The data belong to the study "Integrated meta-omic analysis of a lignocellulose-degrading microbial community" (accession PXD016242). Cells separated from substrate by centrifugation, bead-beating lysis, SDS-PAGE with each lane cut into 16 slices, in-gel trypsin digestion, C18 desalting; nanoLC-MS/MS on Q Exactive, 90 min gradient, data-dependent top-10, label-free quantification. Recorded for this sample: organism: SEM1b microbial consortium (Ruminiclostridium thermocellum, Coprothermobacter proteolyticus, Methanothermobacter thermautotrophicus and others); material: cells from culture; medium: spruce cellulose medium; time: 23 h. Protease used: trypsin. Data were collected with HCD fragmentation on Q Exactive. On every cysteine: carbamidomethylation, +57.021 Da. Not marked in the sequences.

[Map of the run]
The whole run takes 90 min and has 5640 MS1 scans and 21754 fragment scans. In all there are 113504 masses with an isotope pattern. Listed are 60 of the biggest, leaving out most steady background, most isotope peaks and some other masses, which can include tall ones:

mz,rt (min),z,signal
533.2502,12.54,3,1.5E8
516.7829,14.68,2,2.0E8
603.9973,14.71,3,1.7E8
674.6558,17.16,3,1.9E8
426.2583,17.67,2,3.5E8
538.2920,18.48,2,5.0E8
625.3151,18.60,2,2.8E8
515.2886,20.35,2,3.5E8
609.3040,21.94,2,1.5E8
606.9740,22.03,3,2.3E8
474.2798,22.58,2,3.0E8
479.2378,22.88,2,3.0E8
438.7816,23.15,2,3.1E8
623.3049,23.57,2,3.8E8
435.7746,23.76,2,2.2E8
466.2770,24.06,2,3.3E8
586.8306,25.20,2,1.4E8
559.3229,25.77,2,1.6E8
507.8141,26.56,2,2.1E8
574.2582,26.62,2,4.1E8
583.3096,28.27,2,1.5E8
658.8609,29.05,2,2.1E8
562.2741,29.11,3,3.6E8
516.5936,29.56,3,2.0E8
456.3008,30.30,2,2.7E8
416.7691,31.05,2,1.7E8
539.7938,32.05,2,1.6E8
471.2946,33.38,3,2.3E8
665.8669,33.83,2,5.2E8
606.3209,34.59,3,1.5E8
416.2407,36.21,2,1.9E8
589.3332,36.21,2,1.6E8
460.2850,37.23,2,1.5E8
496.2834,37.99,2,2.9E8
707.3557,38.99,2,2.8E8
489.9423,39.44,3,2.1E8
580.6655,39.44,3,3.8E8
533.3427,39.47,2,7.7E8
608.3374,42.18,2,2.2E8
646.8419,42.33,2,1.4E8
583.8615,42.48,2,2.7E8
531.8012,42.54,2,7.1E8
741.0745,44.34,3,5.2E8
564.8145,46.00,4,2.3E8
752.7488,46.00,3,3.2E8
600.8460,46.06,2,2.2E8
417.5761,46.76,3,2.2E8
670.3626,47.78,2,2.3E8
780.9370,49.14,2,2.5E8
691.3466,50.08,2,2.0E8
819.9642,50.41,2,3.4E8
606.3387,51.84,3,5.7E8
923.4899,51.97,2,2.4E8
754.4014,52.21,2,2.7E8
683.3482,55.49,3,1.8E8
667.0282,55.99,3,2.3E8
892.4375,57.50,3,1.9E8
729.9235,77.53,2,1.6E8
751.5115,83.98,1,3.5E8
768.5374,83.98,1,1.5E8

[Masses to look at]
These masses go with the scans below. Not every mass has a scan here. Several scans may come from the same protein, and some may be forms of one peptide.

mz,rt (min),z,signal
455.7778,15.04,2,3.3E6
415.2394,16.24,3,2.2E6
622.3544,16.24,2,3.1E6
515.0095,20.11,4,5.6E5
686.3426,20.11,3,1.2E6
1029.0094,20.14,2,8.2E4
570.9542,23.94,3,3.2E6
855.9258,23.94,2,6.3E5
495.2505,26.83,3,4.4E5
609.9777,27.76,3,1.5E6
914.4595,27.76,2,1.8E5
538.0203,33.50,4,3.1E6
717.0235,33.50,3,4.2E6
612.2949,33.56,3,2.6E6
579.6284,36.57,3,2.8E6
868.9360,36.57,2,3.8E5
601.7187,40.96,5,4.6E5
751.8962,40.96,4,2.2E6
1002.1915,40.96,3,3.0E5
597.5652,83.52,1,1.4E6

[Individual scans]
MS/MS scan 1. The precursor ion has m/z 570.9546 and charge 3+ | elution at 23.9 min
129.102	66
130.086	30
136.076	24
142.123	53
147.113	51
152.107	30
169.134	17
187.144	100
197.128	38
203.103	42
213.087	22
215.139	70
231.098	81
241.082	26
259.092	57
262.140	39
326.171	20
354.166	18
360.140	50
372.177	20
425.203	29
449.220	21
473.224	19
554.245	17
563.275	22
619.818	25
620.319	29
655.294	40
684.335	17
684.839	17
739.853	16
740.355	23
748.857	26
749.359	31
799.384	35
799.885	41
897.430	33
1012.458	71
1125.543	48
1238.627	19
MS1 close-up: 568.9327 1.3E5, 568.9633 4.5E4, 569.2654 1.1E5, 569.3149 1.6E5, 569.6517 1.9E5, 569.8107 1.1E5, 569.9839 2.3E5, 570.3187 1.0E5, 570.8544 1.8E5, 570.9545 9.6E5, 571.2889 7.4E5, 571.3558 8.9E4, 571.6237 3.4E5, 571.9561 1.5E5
Candidate: LTEELLDNKTEYDK
Estimated confidence: 0.99
Alternative assignments: none
Protein: UDP-N-acetylglucosamine 2-epimerase (non-hydrolyzing) (Cthe_2601, A3DIM2, Acetivibrio thermocellus)
Ions assigned: 187.144 -> a2+, 231.098 -> TE internal, 1012.458 -> y8+, 215.139 -> b2+, 129.102 -> y1-H2O+, 259.092 -> EE internal, 147.113 -> y1+, 360.140 -> TEE internal, 1125.543 -> y9+, 203.103 -> TE-CO internal, 799.885 -> y13++ isotope, 655.294 -> y5+, 262.140 -> y2+, 197.128 -> b2-H2O+, 799.384 -> y13++, 897.430 -> y7+, 749.359 -> y12++ isotope, 130.086 -> y1-NH3+, 425.203 -> y3+, 620.319 -> y10++ isotope, 748.857 -> y12++, 241.082 -> EE-H2O internal, 619.818 -> y10++, 136.076 -> Imm-Y, 740.355 -> y12-H2O++ isotope, 563.275 -> y9++, 213.087 -> TE-H2O internal, 449.220 -> y7++, 372.177 -> EEL internal, 326.171 -> b3-H2O+, 1238.627 -> y10+, 473.224 -> b4+, 354.166 -> EEL-H2O internal, 684.839 -> y11++ isotope, 554.245 -> y4+, 684.335 -> y11++, 739.853 -> y12-H2O++

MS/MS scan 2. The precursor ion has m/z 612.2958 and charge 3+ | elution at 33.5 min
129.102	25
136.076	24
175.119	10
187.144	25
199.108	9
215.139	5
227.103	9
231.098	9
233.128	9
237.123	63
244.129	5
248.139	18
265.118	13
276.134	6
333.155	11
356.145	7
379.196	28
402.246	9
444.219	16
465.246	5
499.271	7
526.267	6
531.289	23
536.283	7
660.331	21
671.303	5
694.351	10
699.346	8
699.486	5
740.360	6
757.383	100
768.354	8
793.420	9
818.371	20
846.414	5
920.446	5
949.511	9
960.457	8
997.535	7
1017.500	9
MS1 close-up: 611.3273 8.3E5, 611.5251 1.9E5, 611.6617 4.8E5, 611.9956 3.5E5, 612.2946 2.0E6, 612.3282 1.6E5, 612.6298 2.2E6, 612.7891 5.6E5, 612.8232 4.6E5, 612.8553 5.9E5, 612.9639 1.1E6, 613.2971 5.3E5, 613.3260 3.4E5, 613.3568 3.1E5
Candidate: TYDKYFPYPEEINR
Estimated confidence: 0.99
Alternative assignments: none
Protein: UDP-N-acetylglucosamine 2-epimerase (non-hydrolyzing) (Cthe_2601, A3DIM2, Acetivibrio thermocellus)
Ions assigned: 757.383 -> y6+, 237.123 -> a2+, 379.196 -> y6++, 136.076 -> Imm-Y, 531.289 -> y4+, 660.331 -> y5+, 818.371 -> b6+, 265.118 -> b2+, 175.119 -> y1+, 227.103 -> PE internal, 402.246 -> y3+, 199.108 -> PE-CO internal, 1017.500 -> y8+, 356.145 -> PEE internal, 536.283 -> KYFP internal, 740.360 -> y6-NH3+, 671.303 -> b5+, 920.446 -> y7+, 244.129 -> DK internal

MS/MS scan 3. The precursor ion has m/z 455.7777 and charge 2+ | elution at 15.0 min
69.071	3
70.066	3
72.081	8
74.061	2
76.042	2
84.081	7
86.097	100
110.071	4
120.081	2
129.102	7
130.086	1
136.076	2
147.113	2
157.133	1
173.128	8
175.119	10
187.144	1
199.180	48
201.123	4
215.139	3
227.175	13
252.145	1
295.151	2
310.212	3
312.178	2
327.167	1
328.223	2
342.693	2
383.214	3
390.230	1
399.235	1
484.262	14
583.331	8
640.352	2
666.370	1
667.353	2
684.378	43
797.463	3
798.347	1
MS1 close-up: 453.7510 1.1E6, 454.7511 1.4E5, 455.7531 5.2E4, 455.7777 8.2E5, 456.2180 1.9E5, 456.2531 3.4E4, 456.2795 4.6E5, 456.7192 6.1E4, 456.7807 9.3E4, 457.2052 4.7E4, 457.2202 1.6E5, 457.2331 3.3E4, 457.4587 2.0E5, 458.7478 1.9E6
Candidate: IITVTAHR
Estimated confidence: 0.99
Alternative assignments: none
Protein: UDP-N-acetylglucosamine 2-epimerase (non-hydrolyzing) (Cthe_2601, A3DIM2, Acetivibrio thermocellus)
Ions assigned: 86.097 -> Imm-L/I, 199.180 -> a2+, 684.378 -> y6+, 484.262 -> y4+, 227.175 -> b2+, 175.119 -> y1+, 583.331 -> y5+, 72.081 -> Imm-V, 173.128 -> TV-CO internal, 110.071 -> Imm-H, 201.123 -> TV internal, 797.463 -> y7+, 383.214 -> y3+, 310.212 -> b3-H2O+, 215.139 -> IT internal, 342.693 -> y6++, 328.223 -> b3+, 667.353 -> y6-NH3+, 295.151 -> y2-NH3+, 74.061 -> Imm-T, 312.178 -> y2+, 390.230 -> y7-H2O++, 666.370 -> y6-H2O+, 399.235 -> y7++, 187.144 -> IT-CO internal

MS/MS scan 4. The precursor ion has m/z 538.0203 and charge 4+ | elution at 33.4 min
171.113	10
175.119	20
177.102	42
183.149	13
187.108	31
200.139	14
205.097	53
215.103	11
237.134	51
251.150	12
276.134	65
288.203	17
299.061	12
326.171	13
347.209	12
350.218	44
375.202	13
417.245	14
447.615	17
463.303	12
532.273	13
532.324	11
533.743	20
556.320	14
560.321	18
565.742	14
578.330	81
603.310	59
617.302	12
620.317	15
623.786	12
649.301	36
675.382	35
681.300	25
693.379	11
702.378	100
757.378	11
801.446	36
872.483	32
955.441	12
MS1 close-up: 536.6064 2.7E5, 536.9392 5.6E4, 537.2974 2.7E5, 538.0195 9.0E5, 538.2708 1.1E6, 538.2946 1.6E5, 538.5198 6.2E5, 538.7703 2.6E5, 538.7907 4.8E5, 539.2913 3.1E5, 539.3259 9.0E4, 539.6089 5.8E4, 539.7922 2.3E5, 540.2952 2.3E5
Candidate: VHLIDPLDVQDM(ox)HNLM(ox)AR
Estimated confidence: 0.99
Alternative assignments: none
Protein: UDP-N-acetylglucosamine 2-epimerase (non-hydrolyzing) (Cthe_2601, A3DIM2, Acetivibrio thermocellus)
Ions assigned: 578.330 -> b5+, 237.134 -> b2+, 350.218 -> b3+, 649.301 -> y11-CH4SO++, 675.382 -> b6+, 681.300 -> y11++, 175.119 -> y1+, 560.321 -> b5-H2O+, 620.317 -> y5+, 565.742 -> y9-NH3++, 556.320 -> y5-CH4SO+, 326.171 -> IDP internal, 955.441 -> y8-CH4SO+, 623.786 -> y10++, 463.303 -> b4+, 693.379 -> y6-CH4SO+, 757.378 -> y6+

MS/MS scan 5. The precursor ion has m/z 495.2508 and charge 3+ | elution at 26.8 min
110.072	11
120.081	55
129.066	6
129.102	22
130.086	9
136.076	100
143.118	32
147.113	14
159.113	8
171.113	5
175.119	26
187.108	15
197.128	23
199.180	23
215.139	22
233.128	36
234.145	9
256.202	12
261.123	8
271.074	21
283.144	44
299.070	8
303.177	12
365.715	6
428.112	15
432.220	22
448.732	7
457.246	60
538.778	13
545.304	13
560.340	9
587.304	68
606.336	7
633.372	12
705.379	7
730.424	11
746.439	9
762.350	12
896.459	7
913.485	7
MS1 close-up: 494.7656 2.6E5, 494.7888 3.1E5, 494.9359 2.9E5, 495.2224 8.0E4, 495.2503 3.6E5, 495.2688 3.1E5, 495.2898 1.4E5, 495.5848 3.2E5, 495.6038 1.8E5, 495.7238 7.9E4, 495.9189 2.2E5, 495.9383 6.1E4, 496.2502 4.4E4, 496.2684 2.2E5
Candidate: YFPYPEEINRR
Estimated confidence: 0.90
Alternative assignments: none
Protein: UDP-N-acetylglucosamine 2-epimerase (non-hydrolyzing) (Cthe_2601, A3DIM2, Acetivibrio thermocellus)
Ions assigned: 136.076 -> Imm-Y, 587.304 -> y9++, 457.246 -> y7++, 120.081 -> Imm-F, 283.144 -> a2+, 233.128 -> PY-CO internal, 175.119 -> y1+, 538.778 -> y8++, 261.123 -> PY internal, 896.459 -> y7-NH3+, 913.485 -> y7+, 448.732 -> y7-NH3++

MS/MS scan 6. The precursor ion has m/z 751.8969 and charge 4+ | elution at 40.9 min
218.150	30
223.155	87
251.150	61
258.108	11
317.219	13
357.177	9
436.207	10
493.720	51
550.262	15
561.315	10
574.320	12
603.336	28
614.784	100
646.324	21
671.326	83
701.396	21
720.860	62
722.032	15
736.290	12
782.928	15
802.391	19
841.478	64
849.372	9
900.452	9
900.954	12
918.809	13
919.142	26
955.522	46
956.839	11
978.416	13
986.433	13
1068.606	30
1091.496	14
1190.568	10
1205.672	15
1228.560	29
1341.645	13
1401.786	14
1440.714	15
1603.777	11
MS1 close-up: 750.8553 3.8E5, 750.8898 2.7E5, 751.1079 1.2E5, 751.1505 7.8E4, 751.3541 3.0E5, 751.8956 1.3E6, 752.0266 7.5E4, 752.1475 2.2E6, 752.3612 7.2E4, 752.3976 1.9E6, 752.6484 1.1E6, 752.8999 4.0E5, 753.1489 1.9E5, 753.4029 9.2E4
Candidate: HIADRYDDIEIVYPVHLNPAVQEVAK
Estimated confidence: 0.99
Alternative assignments: none
Protein: UDP-N-acetylglucosamine 2-epimerase (non-hydrolyzing) (Cthe_2601, A3DIM2, Acetivibrio thermocellus)
Ions assigned: 614.784 -> b10++, 223.155 -> a2+, 671.326 -> b11++, 841.478 -> y8+, 720.860 -> b12++, 251.150 -> b2+, 493.720 -> b8++, 955.522 -> y9+, 1068.606 -> y10+, 218.150 -> y2+, 1228.560 -> b10+, 603.336 -> y11++, 919.142 -> y24+++ isotope, 701.396 -> y13++, 646.324 -> b16+++, 802.391 -> b13++, 1205.672 -> y11+, 550.262 -> b9++, 1440.714 -> b12+, 722.032 -> b18+++, 782.928 -> y14++, 1401.786 -> y13+, 986.433 -> b8+, 918.809 -> y24+++, 317.219 -> y3+, 1341.645 -> b11+, 900.954 -> b15++ isotope, 574.320 -> y5+, 1603.777 -> b13+, 258.108 -> QE internal, 436.207 -> b7++, 561.315 -> PVHLN internal, 900.452 -> b15++, 357.177 -> VQE internal

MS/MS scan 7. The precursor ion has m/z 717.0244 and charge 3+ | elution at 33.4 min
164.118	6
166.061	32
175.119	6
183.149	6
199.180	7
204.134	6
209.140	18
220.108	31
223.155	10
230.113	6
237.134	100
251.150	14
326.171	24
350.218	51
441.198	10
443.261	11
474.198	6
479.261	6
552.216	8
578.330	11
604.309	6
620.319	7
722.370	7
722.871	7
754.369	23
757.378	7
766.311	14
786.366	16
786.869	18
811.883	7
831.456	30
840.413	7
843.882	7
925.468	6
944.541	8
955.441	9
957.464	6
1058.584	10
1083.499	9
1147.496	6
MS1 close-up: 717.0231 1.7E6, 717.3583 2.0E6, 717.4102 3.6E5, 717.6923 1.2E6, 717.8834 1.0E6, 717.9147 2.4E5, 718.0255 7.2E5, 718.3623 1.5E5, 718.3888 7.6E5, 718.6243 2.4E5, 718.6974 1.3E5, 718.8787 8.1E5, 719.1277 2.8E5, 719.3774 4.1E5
Same neutral mass as scan 4, at another charge and at about the same time. The peaks in common include scan 4's b2+, b3+, b5+, y1+, y5+ and y6+.
Candidate: VHLIDPLDVQDM(ox)HNLM(ox)AR
Estimated confidence: 0.90
Alternative assignments: none
Protein: UDP-N-acetylglucosamine 2-epimerase (non-hydrolyzing) (Cthe_2601, A3DIM2, Acetivibrio thermocellus)
Ions assigned: 237.134 -> b2+, 350.218 -> b3+, 326.171 -> IDP internal, 754.369 -> y13-CH4SO++, 209.140 -> a2+, 786.869 -> y13++ isotope, 786.366 -> y13++, 578.330 -> b5+, 441.198 -> DPLD internal, 955.441 -> y8-CH4SO+, 1083.499 -> y9-CH4SO+, 811.883 -> y14-CH4SO++, 620.319 -> y5+, 840.413 -> y7-CH4SO+, 757.378 -> y6+, 843.882 -> y14++, 1147.496 -> y9+, 175.119 -> y1+, 479.261 -> HLID internal

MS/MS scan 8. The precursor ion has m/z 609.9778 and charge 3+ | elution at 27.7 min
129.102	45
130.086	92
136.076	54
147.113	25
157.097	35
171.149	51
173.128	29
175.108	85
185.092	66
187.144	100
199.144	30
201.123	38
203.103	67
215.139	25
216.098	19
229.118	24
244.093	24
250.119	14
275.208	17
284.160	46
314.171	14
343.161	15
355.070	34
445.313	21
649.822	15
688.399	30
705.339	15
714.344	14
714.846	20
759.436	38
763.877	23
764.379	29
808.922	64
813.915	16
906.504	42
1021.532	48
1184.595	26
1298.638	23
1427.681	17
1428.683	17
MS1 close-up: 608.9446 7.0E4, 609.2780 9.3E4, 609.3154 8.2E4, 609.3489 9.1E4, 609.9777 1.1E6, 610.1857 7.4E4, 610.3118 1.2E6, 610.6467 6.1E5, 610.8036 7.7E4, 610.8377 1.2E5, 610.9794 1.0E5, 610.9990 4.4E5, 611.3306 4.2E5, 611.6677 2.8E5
Candidate: TTVVENYDFANEGLKK
Estimated confidence: 0.99
Alternative assignments: none
Protein: UDP-N-acetylglucosamine 2-epimerase (non-hydrolyzing) (Cthe_2601, A3DIM2, Acetivibrio thermocellus)
Ions assigned: 130.086 -> y1-NH3+, 175.108 -> a2+, 203.103 -> b2+, 185.092 -> b2-H2O+, 136.076 -> Imm-Y, 171.149 -> VV-CO internal, 1021.532 -> y9+, 284.160 -> b3-H2O+, 129.102 -> y1-H2O+, 906.504 -> y8+, 759.436 -> y7+, 201.123 -> TV internal, 199.144 -> VV internal, 688.399 -> y6+, 764.379 -> y13++ isotope, 173.128 -> TV-CO internal, 1184.595 -> y10+, 147.113 -> y1+, 229.118 -> VE internal, 244.093 -> EN internal, 1298.638 -> y11+, 763.877 -> y13++, 445.313 -> y4+, 714.846 -> y12++ isotope, 216.098 -> EN-CO internal, 1428.683 -> y12+ isotope, 275.208 -> y2+, 1427.681 -> y12+, 649.822 -> y11++, 705.339 -> y12-H2O++, 343.161 -> VEN internal, 714.344 -> y12++

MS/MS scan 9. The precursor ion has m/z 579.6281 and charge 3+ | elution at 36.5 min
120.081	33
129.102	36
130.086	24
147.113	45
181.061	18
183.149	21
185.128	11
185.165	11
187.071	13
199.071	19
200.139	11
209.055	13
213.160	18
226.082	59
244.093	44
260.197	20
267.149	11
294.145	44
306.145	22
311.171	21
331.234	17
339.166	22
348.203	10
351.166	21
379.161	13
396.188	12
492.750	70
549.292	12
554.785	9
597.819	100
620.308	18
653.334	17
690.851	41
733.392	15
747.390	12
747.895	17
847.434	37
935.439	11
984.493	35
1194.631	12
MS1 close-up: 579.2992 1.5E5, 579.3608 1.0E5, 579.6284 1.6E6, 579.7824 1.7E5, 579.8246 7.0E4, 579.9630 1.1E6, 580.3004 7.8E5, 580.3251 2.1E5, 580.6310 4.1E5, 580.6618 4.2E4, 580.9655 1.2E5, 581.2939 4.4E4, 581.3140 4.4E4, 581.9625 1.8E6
Candidate: ENLGEPLHNICEALK
Estimated confidence: 0.99
Alternative assignments: none
Protein: UDP-N-acetylglucosamine 2-epimerase (non-hydrolyzing) (Cthe_2601, A3DIM2, Acetivibrio thermocellus)
Ions assigned: 597.819 -> y10++, 492.750 -> y8++, 226.082 -> b2-H2O+, 147.113 -> y1+, 244.093 -> b2+, 690.851 -> y12++, 847.434 -> y7+, 129.102 -> y1-H2O+, 984.493 -> y8+, 130.086 -> y1-NH3+, 339.166 -> b3-H2O+, 260.197 -> y2+, 620.308 -> y5+, 653.334 -> y11-H2O++, 331.234 -> y3+, 747.895 -> y13++ isotope, 733.392 -> y6+, 187.071 -> GE internal, 747.390 -> y13++, 1194.631 -> y10+, 396.188 -> b4-H2O+, 549.292 -> y9++, 185.128 -> AL internal, 348.203 -> PLH internal

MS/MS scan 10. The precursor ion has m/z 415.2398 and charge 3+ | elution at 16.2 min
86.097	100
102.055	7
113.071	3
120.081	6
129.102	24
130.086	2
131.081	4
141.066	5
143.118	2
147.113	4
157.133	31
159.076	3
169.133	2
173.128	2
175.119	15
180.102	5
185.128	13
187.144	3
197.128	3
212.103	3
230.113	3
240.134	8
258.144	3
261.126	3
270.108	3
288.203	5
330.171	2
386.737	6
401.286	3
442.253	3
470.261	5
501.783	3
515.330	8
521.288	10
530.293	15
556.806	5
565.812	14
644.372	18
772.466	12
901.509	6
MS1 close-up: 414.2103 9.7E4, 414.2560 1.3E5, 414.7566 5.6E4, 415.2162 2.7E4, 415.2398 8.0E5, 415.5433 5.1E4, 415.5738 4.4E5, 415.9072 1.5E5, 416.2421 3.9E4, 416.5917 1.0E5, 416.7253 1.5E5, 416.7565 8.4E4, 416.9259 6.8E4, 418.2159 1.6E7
Candidate: LAGTEKENIIR
Estimated confidence: 0.99
Alternative assignments: none
Protein: UDP-N-acetylglucosamine 2-epimerase (non-hydrolyzing) (Cthe_2601, A3DIM2, Acetivibrio thermocellus)
Ions assigned: 86.097 -> Imm-L/I, 157.133 -> a2+, 644.372 -> y5+, 175.119 -> y1+, 530.293 -> y9++, 565.812 -> y10++, 185.128 -> b2+, 772.466 -> y6+, 521.288 -> y9-H2O++, 515.330 -> y4+, 240.134 -> EK-H2O internal, 102.055 -> Imm-E, 386.737 -> y6++, 901.509 -> y7+, 470.261 -> ENII internal, 556.806 -> y10-H2O++, 288.203 -> y2+, 141.066 -> GT-H2O internal, 131.081 -> GT-CO internal, 159.076 -> GT internal, 442.253 -> y7-H2O++, 501.783 -> y8++, 230.113 -> AGT internal, 212.103 -> AGT-H2O internal, 401.286 -> y3+, 258.144 -> EK internal

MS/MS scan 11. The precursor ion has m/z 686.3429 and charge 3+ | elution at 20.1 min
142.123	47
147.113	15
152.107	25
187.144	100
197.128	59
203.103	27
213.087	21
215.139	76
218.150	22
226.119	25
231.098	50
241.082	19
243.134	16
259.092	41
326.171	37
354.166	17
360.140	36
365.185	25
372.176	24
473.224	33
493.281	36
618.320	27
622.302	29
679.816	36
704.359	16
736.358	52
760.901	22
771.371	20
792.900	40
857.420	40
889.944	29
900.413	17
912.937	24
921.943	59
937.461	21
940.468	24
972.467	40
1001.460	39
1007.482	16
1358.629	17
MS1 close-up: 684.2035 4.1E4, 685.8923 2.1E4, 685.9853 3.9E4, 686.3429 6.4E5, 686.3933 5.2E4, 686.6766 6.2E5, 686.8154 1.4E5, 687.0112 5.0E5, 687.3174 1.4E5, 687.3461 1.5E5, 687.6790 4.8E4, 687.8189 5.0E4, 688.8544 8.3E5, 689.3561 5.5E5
Compared with scan 1, the neutral mass is about 346.16 Da heavier. Recurring here: scan 1's b2+, b4+ and y1+. Shifted by that mass, divided by the ion's charge: that scan's y3+ to 771.371 (y6+ here), y4+ to 900.413 (y7+ here), y5+ to 1001.460 (y8+ here), y7++ to 622.302 (y10++ here), y8+ to 1358.629 (y11+ here).
Candidate: LTEELLDNKTEYDKM(ox)AK
Estimated confidence: 0.99
Alternative assignments: none
Protein: UDP-N-acetylglucosamine 2-epimerase (non-hydrolyzing) (Cthe_2601, A3DIM2, Acetivibrio thermocellus)
Ions assigned: 187.144 -> a2+, 215.139 -> b2+, 197.128 -> b2-H2O+, 921.943 -> y15++, 736.358 -> y12++, 231.098 -> TE internal, 259.092 -> EE internal, 792.900 -> y13++, 972.467 -> y16++, 857.420 -> y14++, 1001.460 -> y8+, 326.171 -> b3-H2O+, 493.281 -> y4+, 679.816 -> y11++, 360.140 -> TEE internal, 473.224 -> b4+, 622.302 -> y10++, 889.944 -> y15-CH4SO++, 203.103 -> TE-CO internal, 365.185 -> y3+, 372.176 -> EEL internal, 912.937 -> y15-H2O++, 940.468 -> y16-CH4SO++, 760.901 -> y13-CH4SO++, 218.150 -> y2+, 937.461 -> y8-CH4SO+, 213.087 -> TE-H2O internal, 771.371 -> y6+, 241.082 -> EE-H2O internal, 900.413 -> y7+, 354.166 -> EEL-H2O internal, 1358.629 -> y11+, 704.359 -> y12-CH4SO++, 243.134 -> EL internal, 147.113 -> y1+

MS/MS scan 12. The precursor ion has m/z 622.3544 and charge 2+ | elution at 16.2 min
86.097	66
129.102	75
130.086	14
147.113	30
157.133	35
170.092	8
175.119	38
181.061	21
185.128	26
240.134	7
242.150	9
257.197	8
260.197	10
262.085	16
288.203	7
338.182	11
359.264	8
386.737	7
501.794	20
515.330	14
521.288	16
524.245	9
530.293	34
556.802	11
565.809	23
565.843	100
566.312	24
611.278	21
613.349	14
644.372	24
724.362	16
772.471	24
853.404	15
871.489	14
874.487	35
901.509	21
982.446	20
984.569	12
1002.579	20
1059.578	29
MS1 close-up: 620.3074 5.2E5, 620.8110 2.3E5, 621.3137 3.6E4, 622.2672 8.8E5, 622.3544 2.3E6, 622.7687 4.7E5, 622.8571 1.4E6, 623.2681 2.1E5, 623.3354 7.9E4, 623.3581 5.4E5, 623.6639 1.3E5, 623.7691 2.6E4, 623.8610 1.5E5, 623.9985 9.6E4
The same neutral mass as scan 10, at another charge and at about the same time. Shared peaks include that scan's y2+, y4+, y5+, y6+, y6++, y7+, y9++ and y10++.
Candidate: LAGTEKENIIR
Estimated confidence: 0.99
Alternative assignments: none
Protein: UDP-N-acetylglucosamine 2-epimerase (non-hydrolyzing) (Cthe_2601, A3DIM2, Acetivibrio thermocellus)
Ions assigned: 86.097 -> Imm-L/I, 175.119 -> y1+, 157.133 -> a2+, 530.293 -> y9++, 1059.578 -> y9+, 185.128 -> b2+, 772.471 -> y6+, 644.372 -> y5+, 566.312 -> y10++ isotope, 565.809 -> y10++, 901.509 -> y7+, 521.288 -> y9-H2O++, 515.330 -> y4+, 613.349 -> prec-H2O++, 556.802 -> y10-H2O++, 242.150 -> b3+, 288.203 -> y2+, 386.737 -> y6++

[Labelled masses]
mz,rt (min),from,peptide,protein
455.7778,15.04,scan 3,IITVTAHR,UDP-N-acetylglucosamine 2-epimerase (non-hydrolyzing) (A3DIM2)
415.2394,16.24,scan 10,LAGTEKENIIR,UDP-N-acetylglucosamine 2-epimerase (non-hydrolyzing) (A3DIM2)
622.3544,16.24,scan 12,LAGTEKENIIR,UDP-N-acetylglucosamine 2-epimerase (non-hydrolyzing) (A3DIM2)
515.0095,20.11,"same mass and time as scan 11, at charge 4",LTEELLDNKTEYDKM(ox)AK,UDP-N-acetylglucosamine 2-epimerase (non-hydrolyzing) (A3DIM2)
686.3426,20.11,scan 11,LTEELLDNKTEYDKM(ox)AK,UDP-N-acetylglucosamine 2-epimerase (non-hydrolyzing) (A3DIM2)
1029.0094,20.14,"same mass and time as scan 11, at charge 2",LTEELLDNKTEYDKM(ox)AK,UDP-N-acetylglucosamine 2-epimerase (non-hydrolyzing) (A3DIM2)
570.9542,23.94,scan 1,LTEELLDNKTEYDK,UDP-N-acetylglucosamine 2-epimerase (non-hydrolyzing) (A3DIM2)
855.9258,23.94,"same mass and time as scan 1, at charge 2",LTEELLDNKTEYDK,UDP-N-acetylglucosamine 2-epimerase (non-hydrolyzing) (A3DIM2)
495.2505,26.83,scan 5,YFPYPEEINRR,UDP-N-acetylglucosamine 2-epimerase (non-hydrolyzing) (A3DIM2)
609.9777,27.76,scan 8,TTVVENYDFANEGLKK,UDP-N-acetylglucosamine 2-epimerase (non-hydrolyzing) (A3DIM2)
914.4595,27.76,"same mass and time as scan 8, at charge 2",TTVVENYDFANEGLKK,UDP-N-acetylglucosamine 2-epimerase (non-hydrolyzing) (A3DIM2)
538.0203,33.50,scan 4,VHLIDPLDVQDM(ox)HNLM(ox)AR,UDP-N-acetylglucosamine 2-epimerase (non-hydrolyzing) (A3DIM2)
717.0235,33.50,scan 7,VHLIDPLDVQDM(ox)HNLM(ox)AR,UDP-N-acetylglucosamine 2-epimerase (non-hydrolyzing) (A3DIM2)
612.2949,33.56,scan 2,TYDKYFPYPEEINR,UDP-N-acetylglucosamine 2-epimerase (non-hydrolyzing) (A3DIM2)
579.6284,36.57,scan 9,ENLGEPLHNICEALK,UDP-N-acetylglucosamine 2-epimerase (non-hydrolyzing) (A3DIM2)
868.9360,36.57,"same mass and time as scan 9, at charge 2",ENLGEPLHNICEALK,UDP-N-acetylglucosamine 2-epimerase (non-hydrolyzing) (A3DIM2)
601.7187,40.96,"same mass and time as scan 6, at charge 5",HIADRYDDIEIVYPVHLNPAVQEVAK,UDP-N-acetylglucosamine 2-epimerase (non-hydrolyzing) (A3DIM2)
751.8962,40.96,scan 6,HIADRYDDIEIVYPVHLNPAVQEVAK,UDP-N-acetylglucosamine 2-epimerase (non-hydrolyzing) (A3DIM2)
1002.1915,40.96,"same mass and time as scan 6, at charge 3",HIADRYDDIEIVYPVHLNPAVQEVAK,UDP-N-acetylglucosamine 2-epimerase (non-hydrolyzing) (A3DIM2)
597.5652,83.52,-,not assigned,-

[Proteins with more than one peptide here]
- Scans 1, 2, 3, 4, 5, 6, 7, 8, 9, 10, 11 and 12: 10 peptides of UDP-N-acetylglucosamine 2-epimerase (non-hydrolyzing) (Cthe_2601, A3DIM2, Acetivibrio thermocellus). These scans cover residues 125-139, 182-197, 204-211, 213-253, 262-279 and 321-348 of its 384 residues.